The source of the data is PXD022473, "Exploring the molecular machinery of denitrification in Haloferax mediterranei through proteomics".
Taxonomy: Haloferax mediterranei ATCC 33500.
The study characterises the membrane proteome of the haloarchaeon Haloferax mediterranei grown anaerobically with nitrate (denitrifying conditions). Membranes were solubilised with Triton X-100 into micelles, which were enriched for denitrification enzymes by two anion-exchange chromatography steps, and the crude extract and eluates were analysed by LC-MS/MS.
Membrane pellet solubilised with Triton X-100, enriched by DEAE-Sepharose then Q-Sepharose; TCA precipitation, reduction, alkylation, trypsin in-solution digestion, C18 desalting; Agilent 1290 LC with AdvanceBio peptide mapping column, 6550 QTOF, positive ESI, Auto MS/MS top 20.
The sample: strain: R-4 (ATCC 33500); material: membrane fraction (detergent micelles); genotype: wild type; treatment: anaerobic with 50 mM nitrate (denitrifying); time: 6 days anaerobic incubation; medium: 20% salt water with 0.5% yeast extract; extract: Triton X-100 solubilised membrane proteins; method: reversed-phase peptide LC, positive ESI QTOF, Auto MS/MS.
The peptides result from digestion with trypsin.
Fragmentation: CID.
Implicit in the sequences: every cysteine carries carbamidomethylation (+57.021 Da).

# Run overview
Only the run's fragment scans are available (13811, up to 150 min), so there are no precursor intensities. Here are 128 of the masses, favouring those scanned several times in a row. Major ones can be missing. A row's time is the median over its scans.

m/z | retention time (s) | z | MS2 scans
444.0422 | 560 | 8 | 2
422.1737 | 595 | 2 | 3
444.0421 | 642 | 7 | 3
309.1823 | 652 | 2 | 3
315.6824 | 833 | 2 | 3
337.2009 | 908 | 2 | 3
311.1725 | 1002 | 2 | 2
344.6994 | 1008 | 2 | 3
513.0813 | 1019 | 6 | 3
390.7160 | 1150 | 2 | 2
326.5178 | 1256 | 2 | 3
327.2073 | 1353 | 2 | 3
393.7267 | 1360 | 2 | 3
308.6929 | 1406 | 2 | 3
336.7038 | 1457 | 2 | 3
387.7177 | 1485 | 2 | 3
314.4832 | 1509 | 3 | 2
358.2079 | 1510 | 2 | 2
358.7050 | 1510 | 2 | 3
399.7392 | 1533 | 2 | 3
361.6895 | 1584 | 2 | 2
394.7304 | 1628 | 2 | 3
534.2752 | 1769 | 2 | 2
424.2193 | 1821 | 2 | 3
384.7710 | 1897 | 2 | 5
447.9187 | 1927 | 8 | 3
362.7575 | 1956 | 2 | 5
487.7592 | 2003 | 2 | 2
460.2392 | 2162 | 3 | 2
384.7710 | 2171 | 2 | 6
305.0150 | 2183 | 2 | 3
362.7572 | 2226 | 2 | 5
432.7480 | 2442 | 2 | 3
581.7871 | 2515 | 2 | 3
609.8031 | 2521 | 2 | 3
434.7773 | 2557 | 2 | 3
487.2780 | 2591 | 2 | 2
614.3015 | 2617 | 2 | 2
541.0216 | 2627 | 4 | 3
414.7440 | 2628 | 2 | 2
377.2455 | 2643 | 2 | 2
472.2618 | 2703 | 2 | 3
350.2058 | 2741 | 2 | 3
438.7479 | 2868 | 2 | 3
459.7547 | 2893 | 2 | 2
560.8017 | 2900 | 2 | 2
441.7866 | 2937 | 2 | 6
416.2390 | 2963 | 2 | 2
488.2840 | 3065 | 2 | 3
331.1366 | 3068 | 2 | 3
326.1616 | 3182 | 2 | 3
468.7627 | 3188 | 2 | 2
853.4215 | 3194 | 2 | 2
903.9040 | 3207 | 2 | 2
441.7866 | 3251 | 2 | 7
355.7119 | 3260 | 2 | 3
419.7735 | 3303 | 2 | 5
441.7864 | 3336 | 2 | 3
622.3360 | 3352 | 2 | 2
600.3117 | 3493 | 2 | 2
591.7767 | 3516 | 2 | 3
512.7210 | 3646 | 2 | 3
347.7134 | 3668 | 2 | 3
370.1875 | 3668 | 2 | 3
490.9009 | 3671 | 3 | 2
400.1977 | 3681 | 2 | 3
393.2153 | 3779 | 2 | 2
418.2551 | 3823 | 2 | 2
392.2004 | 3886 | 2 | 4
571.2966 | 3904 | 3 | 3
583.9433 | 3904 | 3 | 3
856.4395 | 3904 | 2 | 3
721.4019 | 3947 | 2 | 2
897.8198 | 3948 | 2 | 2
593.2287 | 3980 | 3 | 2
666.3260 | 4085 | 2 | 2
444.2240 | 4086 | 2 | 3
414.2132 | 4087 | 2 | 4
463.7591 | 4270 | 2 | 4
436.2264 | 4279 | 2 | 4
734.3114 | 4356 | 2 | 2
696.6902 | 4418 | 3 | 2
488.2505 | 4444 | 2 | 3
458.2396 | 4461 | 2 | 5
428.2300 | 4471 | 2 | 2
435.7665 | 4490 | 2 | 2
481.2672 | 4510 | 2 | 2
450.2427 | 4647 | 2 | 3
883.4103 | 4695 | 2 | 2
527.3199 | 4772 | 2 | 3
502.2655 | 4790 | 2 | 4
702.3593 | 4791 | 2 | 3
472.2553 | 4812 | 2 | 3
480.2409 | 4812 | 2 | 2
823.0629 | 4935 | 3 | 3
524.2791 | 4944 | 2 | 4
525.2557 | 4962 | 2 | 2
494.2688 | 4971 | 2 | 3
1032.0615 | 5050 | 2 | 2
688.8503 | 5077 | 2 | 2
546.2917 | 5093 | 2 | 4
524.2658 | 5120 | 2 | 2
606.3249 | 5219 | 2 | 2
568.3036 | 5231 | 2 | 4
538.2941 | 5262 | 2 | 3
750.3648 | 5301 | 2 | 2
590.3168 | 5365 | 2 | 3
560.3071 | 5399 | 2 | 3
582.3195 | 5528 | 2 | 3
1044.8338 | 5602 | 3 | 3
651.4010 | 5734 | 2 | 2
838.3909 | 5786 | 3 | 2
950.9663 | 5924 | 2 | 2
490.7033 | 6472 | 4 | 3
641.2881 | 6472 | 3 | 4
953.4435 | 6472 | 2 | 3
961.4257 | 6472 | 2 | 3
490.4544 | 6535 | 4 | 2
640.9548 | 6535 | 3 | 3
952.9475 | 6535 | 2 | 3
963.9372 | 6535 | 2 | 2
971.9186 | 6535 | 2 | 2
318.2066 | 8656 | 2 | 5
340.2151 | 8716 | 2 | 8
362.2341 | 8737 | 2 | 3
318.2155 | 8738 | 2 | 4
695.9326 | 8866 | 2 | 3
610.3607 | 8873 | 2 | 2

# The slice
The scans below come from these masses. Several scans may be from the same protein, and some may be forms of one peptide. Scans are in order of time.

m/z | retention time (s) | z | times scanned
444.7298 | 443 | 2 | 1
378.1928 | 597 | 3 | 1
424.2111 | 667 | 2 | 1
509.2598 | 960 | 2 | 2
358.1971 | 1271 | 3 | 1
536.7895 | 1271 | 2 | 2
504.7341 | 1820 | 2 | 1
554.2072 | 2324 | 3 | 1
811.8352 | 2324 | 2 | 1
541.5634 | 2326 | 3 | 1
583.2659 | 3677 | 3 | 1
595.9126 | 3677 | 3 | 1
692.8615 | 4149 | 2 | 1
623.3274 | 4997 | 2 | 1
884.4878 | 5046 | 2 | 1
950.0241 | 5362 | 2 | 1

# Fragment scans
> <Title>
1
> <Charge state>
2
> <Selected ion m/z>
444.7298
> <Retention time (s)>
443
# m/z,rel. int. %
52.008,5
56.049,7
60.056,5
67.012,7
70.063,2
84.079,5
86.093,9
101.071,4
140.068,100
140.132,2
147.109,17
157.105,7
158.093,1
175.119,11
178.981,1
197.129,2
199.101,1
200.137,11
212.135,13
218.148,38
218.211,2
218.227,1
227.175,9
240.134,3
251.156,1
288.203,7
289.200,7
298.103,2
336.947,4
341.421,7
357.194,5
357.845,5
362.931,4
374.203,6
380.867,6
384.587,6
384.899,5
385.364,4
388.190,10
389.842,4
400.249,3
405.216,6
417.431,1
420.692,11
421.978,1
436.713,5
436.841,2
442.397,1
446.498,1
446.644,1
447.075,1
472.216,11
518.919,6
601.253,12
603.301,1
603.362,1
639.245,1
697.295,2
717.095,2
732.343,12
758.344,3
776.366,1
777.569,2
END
Possible peptides:
- READEIR: 90%
Peak annotations:
601.25  b5
732.34  y6
175.12  y1
472.22  b4
288.20  y2
357.19  b3
603.30  y5
158.09  y1-NH3

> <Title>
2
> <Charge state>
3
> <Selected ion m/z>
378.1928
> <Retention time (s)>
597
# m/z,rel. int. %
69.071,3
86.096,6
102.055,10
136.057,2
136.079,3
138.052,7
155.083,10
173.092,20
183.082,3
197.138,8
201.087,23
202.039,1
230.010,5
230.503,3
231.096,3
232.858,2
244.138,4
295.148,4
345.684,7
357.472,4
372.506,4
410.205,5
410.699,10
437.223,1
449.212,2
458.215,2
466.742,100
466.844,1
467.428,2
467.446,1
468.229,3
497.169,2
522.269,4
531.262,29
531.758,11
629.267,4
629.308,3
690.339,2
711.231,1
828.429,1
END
Possible peptides:
- AEIETERER: 90%
Peak annotations:
466.74  y7^2
531.26  y8^2
201.09  b2
173.09  a2
102.06  imm. E
345.68  y5^2
86.10  imm. L/I
410.21  y6^2
522.27  y8-H2O^2
231.10  ET internal

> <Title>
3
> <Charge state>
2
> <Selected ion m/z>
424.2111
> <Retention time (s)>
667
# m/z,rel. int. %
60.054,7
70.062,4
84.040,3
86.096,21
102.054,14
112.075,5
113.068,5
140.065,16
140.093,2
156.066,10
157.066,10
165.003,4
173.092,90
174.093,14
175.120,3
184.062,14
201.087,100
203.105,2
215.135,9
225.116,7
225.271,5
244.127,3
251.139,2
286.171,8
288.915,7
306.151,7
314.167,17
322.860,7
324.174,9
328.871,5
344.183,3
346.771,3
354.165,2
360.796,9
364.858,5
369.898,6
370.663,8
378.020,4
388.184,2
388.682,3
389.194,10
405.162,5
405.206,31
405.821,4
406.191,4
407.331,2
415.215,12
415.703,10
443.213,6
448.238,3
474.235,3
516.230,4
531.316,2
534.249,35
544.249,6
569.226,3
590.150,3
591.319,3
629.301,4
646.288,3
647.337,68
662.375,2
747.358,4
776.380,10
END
Possible peptides:
- AEIETER: 95%
Peak annotations:
201.09  b2
173.09  a2
647.34  y5
534.25  y4
405.21  y3
86.10  imm. L/I
314.17  b3
102.05  imm. E
415.22  a4
415.70  precursor-NH3^2
776.38  y6
324.17  y5^2
286.17  a3
443.21  b4
344.18  IET internal
175.12  y1
388.18  y3-NH3

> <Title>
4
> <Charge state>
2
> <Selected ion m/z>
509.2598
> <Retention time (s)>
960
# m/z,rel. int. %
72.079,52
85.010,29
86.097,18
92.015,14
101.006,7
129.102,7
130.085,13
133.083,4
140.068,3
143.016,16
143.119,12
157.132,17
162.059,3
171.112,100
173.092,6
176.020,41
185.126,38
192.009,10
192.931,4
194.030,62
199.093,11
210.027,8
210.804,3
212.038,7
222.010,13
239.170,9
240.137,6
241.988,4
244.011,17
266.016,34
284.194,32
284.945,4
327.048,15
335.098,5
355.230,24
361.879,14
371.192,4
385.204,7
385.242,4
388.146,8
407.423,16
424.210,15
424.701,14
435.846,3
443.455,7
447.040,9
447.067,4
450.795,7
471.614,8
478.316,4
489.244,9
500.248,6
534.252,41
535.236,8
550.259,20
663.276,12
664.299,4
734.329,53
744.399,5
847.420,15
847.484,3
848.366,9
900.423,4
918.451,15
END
Possible peptides:
- VALAEGSNEK: 90%
Peak annotations:
171.11  b2
734.33  y7
72.08  imm. V
534.25  y5
284.19  b3
355.23  b4
86.10  imm. L/I
847.42  y8
918.45  y9
424.21  y8^2
130.09  y1-NH3
143.12  a2
388.15  EGSN internal
129.10  y1-H2O
385.20  ALAE internal
371.19  LAEG internal

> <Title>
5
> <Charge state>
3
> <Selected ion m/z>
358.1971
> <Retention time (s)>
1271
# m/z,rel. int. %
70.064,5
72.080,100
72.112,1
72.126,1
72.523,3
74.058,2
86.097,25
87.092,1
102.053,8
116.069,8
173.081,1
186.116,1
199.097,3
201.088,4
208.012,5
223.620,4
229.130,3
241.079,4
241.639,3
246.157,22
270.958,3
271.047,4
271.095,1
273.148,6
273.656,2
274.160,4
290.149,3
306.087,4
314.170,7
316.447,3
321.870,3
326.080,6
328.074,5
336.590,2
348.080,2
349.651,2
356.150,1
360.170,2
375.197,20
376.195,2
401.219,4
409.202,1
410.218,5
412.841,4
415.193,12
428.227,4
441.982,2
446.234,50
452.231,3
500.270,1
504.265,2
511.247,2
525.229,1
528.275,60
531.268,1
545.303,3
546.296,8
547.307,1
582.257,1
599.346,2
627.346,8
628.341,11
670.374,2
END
Possible peptides:
- REELVAEAR: 98%
Peak annotations:
72.08  imm. V
528.28  b4
446.23  y4
86.10  imm. L/I
246.16  y2
375.20  y3
415.19  b3
627.35  b5
428.23  y4-H2O
201.09  AE internal
223.62  y4^2
199.10  b3-H2O^2
229.13  y2-NH3
545.30  y5
511.25  b4-NH3
599.35  a5

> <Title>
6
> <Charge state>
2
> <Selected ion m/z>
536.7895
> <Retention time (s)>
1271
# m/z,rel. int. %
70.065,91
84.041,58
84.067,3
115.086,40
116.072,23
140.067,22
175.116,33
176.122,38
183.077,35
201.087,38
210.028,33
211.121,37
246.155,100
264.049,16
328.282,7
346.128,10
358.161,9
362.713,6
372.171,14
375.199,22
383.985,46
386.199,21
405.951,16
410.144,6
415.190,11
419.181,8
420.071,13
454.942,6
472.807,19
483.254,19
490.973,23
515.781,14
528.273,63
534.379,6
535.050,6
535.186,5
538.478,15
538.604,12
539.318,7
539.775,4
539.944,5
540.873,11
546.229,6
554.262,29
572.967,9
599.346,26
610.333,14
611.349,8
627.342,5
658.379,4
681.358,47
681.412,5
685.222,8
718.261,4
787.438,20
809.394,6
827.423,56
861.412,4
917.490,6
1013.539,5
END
Same neutral mass as scan 5, at another charge and at about the same time. Recurring here: scan 5's b3, b4, b5, y2 and y3.
Possible peptides:
- REELVAEAR: 99%
Peak annotations:
246.16  y2
528.27  b4
827.42  b7
681.36  b6-NH3
175.12  y1
599.35  a5
375.20  y3
787.44  y7
415.19  b3
809.39  b7-H2O
627.34  b5
658.38  y6

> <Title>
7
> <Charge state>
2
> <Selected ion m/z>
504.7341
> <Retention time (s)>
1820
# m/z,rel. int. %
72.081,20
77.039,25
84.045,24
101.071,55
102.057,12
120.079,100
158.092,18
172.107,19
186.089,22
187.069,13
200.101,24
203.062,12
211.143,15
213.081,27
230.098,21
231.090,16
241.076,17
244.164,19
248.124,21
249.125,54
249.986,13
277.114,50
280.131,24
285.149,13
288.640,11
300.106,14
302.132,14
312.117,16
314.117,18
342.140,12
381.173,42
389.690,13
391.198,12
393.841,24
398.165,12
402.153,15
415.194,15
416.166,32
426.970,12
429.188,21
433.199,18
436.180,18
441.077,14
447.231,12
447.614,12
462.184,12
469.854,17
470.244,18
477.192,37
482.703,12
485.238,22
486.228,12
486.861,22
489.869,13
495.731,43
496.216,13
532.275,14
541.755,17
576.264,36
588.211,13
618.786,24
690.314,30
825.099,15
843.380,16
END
Possible peptides:
- FEEAVNAQT: 95%
Peak annotations:
120.08  imm. F
101.07  imm. Q
249.13  a2
277.11  b2
495.73  precursor-H2O^2
477.19  b4
576.26  b5
690.31  b6
84.05  imm. E-H2O
248.12  y2
72.08  imm. V
433.20  y4
843.38  y8-H2O
415.19  y4-H2O
532.28  y5
302.13  y3-NH3
496.22  precursor-NH3^2
102.06  y1-H2O

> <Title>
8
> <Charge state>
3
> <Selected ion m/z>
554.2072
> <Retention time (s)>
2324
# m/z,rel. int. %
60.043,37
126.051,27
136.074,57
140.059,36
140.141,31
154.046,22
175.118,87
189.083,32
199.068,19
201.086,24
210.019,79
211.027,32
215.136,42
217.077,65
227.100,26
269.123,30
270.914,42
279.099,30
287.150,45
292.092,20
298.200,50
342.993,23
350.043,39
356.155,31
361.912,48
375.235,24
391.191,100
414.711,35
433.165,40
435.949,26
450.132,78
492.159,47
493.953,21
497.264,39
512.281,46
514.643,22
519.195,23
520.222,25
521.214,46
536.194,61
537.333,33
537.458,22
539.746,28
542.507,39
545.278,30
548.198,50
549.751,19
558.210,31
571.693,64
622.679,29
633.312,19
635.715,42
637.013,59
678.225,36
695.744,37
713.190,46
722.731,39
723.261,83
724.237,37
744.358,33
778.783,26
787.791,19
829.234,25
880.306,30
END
Possible peptides:
- SEAEEEADELESER, carrying a calcium ion in place of two protons (+37.947 Da) at an undetermined site: 40%
Peak annotations:
391.19  y3
175.12  y1
548.20  precursor-H2O^3
713.19  b6
60.04  a1
189.08  a2
558.21  y9^2
778.78  y13-NH3^2
199.07  b2-H2O
633.31  y5

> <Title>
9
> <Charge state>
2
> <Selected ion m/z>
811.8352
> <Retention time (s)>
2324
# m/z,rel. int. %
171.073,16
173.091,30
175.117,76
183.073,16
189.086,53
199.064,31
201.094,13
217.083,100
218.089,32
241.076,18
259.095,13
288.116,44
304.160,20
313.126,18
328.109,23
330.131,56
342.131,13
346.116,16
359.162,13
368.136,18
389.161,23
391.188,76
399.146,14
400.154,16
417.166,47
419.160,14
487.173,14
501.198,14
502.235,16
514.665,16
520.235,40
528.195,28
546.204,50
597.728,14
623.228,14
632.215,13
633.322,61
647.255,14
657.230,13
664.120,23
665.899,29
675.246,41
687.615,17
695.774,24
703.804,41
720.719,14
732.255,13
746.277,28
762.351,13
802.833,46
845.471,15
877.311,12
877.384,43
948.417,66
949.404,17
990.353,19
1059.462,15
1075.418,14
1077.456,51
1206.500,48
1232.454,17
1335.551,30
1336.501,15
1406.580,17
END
Possible peptides:
- SEAEEEADELESER: 99%
Peak annotations:
217.08  b2
175.12  y1
391.19  y3
948.42  y8
633.32  y5
189.09  a2
1077.46  y9
546.20  b5
1206.50  y10
417.17  b4
802.83  precursor-H2O^2
288.12  b3
877.38  y7
675.25  b6
703.80  y12^2
520.24  y4
1335.55  y11
746.28  b7
528.20  b5-H2O
304.16  y2
990.35  b9
1232.45  b11
1406.58  y12
502.24  y4-H2O
1059.46  y9-H2O
399.15  b4-H2O
657.23  b6-H2O
762.35  y6

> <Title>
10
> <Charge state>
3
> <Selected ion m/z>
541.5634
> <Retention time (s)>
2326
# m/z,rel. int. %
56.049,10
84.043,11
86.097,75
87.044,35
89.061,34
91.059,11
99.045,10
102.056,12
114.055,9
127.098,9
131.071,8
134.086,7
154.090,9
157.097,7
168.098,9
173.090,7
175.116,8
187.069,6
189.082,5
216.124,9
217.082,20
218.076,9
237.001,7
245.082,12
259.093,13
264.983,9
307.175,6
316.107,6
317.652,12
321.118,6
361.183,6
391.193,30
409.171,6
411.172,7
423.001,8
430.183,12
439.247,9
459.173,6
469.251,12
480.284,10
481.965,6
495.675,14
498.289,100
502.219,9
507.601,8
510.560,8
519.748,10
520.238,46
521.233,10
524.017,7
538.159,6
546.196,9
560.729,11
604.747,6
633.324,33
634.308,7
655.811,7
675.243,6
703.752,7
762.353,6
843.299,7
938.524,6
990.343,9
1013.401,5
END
Same neutral mass as scan 9, at another charge and at about the same time. The peaks in common include that scan's b5, b6, b9, y1, y3, y4, y5 and y6.
Possible peptides:
- SEAEEEADELESER: 90%
Peak annotations:
86.10  imm. L/I
520.24  y4
633.32  y5
391.19  y3
217.08  b2
102.06  imm. E
430.18  y7-H2O^2
84.04  imm. E-H2O
502.22  y4-H2O
546.20  b5
990.34  b9
175.12  y1
843.30  b8-H2O
459.17  EAEE internal
675.24  b6
762.35  y6

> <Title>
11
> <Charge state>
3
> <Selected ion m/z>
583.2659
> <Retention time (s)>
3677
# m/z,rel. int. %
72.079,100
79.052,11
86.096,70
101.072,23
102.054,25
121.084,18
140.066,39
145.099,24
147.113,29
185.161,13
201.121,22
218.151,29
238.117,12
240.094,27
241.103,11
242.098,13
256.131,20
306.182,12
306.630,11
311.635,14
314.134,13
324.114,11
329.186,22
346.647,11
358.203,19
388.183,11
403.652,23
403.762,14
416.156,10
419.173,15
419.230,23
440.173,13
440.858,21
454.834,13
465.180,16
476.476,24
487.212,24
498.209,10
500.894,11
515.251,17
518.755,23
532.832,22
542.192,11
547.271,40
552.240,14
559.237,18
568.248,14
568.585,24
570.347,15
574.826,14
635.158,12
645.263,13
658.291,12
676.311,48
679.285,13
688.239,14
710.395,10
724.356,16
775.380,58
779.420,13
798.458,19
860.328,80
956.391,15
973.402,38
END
Possible peptides:
- TAEQEADDIVEEAEAK: 90%
Peak annotations:
72.08  imm. V
860.33  b8
86.10  imm. L/I
775.38  y7
676.31  y6
547.27  y5
973.40  b9
147.11  y1
218.15  y2
102.05  imm. E
145.10  a2
101.07  imm. Q
329.19  y3-H2O
201.12  y2-NH3
559.24  b5
956.39  b9-NH3
658.29  y6-H2O

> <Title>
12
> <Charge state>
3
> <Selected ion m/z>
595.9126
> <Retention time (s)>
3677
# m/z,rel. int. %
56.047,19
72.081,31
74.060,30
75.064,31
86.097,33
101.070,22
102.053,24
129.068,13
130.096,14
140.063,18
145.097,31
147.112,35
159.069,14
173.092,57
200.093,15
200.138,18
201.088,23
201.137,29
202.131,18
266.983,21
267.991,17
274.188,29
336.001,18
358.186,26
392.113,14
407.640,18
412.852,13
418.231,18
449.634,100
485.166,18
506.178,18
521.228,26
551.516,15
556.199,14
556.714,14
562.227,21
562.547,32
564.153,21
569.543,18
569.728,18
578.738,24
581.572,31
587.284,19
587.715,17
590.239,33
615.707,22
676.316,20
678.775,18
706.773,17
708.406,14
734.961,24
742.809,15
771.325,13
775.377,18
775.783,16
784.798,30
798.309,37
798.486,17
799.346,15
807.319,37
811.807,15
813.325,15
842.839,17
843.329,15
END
Compared with scan 11, this peptide measures about 37.94 Da heavier. Shared peaks include scan 11's y1, y6 and y7.
Possible peptides:
- TAEQEADDIVEEAEAK with a calcium ion in place of two protons (+37.947 Da); the site is not settled: 90%
Peak annotations:
173.09  b2
798.31  y14-H2O^2
807.32  y14^2
147.11  y1
590.24  precursor-NH3^3
86.10  imm. L/I
72.08  imm. V
145.10  a2
74.06  y1^2
521.23  y9^2
578.74  y10^2
101.07  imm. Q
676.32  y6
569.73  y10-H2O^2
200.14  y2-H2O
418.23  y4
678.78  y12^2
775.38  y7
842.84  y15^2
742.81  y13^2

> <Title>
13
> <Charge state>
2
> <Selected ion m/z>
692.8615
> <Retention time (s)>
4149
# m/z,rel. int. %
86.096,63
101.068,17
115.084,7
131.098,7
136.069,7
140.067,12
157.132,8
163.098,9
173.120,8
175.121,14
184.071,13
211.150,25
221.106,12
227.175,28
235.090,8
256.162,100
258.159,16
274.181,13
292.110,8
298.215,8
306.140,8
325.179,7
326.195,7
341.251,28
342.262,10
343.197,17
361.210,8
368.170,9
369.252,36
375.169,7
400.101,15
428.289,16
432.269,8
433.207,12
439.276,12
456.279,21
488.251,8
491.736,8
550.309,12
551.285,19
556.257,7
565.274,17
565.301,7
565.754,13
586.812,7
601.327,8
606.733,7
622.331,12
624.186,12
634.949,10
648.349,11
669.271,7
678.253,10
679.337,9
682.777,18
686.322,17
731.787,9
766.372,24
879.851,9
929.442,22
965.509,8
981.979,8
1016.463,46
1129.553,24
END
Possible peptides:
- AALLSYSNFGSVR: 99%
Peak annotations:
256.16  b3
86.10  imm. L/I
1016.46  y9
369.25  b4
341.25  a4
766.37  y7
1129.55  y10
929.44  y8
456.28  b5
565.27  y10^2
175.12  y1
274.18  y2
648.35  y12-H2O^2
679.34  y6
601.33  b6-H2O
361.21  y3
115.08  a2
565.30  y5

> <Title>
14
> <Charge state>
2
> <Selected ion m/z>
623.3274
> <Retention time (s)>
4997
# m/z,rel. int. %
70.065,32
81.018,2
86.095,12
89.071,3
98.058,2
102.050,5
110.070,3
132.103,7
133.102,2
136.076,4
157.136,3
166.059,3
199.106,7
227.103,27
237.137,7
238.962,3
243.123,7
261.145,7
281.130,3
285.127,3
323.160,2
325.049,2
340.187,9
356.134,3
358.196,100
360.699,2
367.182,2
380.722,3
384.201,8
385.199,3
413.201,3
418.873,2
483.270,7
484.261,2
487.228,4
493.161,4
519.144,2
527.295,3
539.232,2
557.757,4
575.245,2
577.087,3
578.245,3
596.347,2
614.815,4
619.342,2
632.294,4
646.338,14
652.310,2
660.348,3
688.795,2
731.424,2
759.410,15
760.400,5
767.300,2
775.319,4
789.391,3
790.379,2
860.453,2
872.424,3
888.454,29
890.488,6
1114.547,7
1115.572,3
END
Possible peptides:
- VHFVYIEPEL: 99%
Peak annotations:
358.20  y3
70.07  imm. P
888.45  b7
227.10  EP internal
759.41  b6
646.34  b5
86.10  imm. L/I
340.19  y3-H2O
384.20  b3
199.11  EP-CO internal
1114.55  b9
261.15  y2
237.14  b2
132.10  y1
483.27  b4
614.82  precursor-NH3^2
136.08  imm. Y
110.07  imm. H
484.26  b8-H2O^2
731.42  a6

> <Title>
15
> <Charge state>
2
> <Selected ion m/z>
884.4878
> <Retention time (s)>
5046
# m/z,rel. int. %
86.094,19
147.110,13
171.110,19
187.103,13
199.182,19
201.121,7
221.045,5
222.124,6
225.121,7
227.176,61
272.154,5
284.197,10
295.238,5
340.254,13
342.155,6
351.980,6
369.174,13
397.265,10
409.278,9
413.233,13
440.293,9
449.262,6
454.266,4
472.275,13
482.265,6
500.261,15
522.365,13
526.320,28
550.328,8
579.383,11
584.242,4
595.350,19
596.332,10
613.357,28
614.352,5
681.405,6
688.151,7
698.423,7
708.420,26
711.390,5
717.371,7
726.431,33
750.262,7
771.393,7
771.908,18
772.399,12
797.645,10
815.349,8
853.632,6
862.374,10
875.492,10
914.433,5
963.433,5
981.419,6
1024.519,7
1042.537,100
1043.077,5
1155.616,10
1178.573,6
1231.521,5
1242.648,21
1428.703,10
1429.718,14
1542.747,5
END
Possible peptides:
- LLIGESIPLDEEQALK: 90%
Peak annotations:
1042.54  y9
227.18  b2
726.43  b7
613.36  b6
526.32  b5
708.42  b7-H2O
1242.65  y11
595.35  b6-H2O
86.09  imm. L/I
171.11  IG internal
199.18  a2
1429.72  y13 13C
340.25  b3
147.11  y1
413.23  LIGE internal
284.20  LIG internal
1428.70  y13
875.49  precursor-H2O^2
1155.62  y10
1024.52  y9-H2O
201.12  SI internal
771.39  y14^2
717.37  y6

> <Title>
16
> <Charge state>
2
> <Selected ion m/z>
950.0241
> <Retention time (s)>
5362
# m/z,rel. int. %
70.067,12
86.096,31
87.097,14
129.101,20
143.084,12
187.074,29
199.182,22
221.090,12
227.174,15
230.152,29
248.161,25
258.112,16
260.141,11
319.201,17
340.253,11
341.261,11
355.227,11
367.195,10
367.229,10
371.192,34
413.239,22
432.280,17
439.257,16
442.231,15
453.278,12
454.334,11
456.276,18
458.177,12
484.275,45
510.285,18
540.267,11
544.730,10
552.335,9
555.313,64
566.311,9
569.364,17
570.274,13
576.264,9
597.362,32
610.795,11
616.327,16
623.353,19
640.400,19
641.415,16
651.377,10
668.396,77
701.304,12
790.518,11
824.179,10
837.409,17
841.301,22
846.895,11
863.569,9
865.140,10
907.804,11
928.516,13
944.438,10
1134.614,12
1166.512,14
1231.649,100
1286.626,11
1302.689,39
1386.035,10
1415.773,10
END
Possible peptides:
- LIGEALAPYPDDLVIATK: 99%
Peak annotations:
1231.65  y11
668.40  b7
484.28  b5
1302.69  y12
371.19  IGEA internal
597.36  b6
86.10  imm. L/I
230.15  y2-H2O
248.16  y2
413.24  b4
199.18  a2
129.10  y1-H2O
640.40  a7
319.20  y3
569.36  a6
432.28  y4
616.33  y11^2
227.17  b2
928.52  b9
70.07  imm. P
1134.61  y10
540.27  PDDLV internal
1415.77  y13

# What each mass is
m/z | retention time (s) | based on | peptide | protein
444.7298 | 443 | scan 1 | READEIR | atpH
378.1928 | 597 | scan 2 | AEIETERER | atpH
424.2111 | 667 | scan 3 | AEIETER | atpH
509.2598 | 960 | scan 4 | VALAEGSNEK | mdh
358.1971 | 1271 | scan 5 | REELVAEAR | atpH
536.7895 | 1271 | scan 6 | REELVAEAR | atpH
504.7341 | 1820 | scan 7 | FEEAVNAQT | atpH
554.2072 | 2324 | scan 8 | SEAEEEADELESER + a calcium ion in place of two protons (+37.947 Da) (site open) (only a guess) | atpH, if the peptide is right
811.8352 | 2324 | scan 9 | SEAEEEADELESER | atpH
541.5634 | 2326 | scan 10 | SEAEEEADELESER | atpH
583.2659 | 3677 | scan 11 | TAEQEADDIVEEAEAK | atpH
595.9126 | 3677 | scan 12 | TAEQEADDIVEEAEAK, carrying a calcium ion in place of two protons (+37.947 Da) at an undetermined site | atpH
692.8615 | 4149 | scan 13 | AALLSYSNFGSVR | mdh
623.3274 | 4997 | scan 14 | VHFVYIEPEL | cat
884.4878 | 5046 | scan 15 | LLIGESIPLDEEQALK | cat
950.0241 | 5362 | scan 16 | LIGEALAPYPDDLVIATK | yccK

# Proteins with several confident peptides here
- Scans 1, 2, 3, 5, 6, 7, 9, 10, 11 and 12: 7 peptides of ATP synthase subunit H (atpH, I3R1C5). These scans cover residues 12-57, 63-71 and 102-110 of its 110 residues. Scan 8 may belong here too.
- Scans 4 and 13: 2 peptides of Bifunctional malic enzyme oxidoreductase/phosphotransacetylase (mdh, I3R7B9). These scans cover residues 444-453 and 623-635 of its 751 residues.
- Scans 14 and 15: 2 peptides of Cation efflux protein (cat, I3R180). These scans cover residues 230-245 and 305-314 of its 314 residues.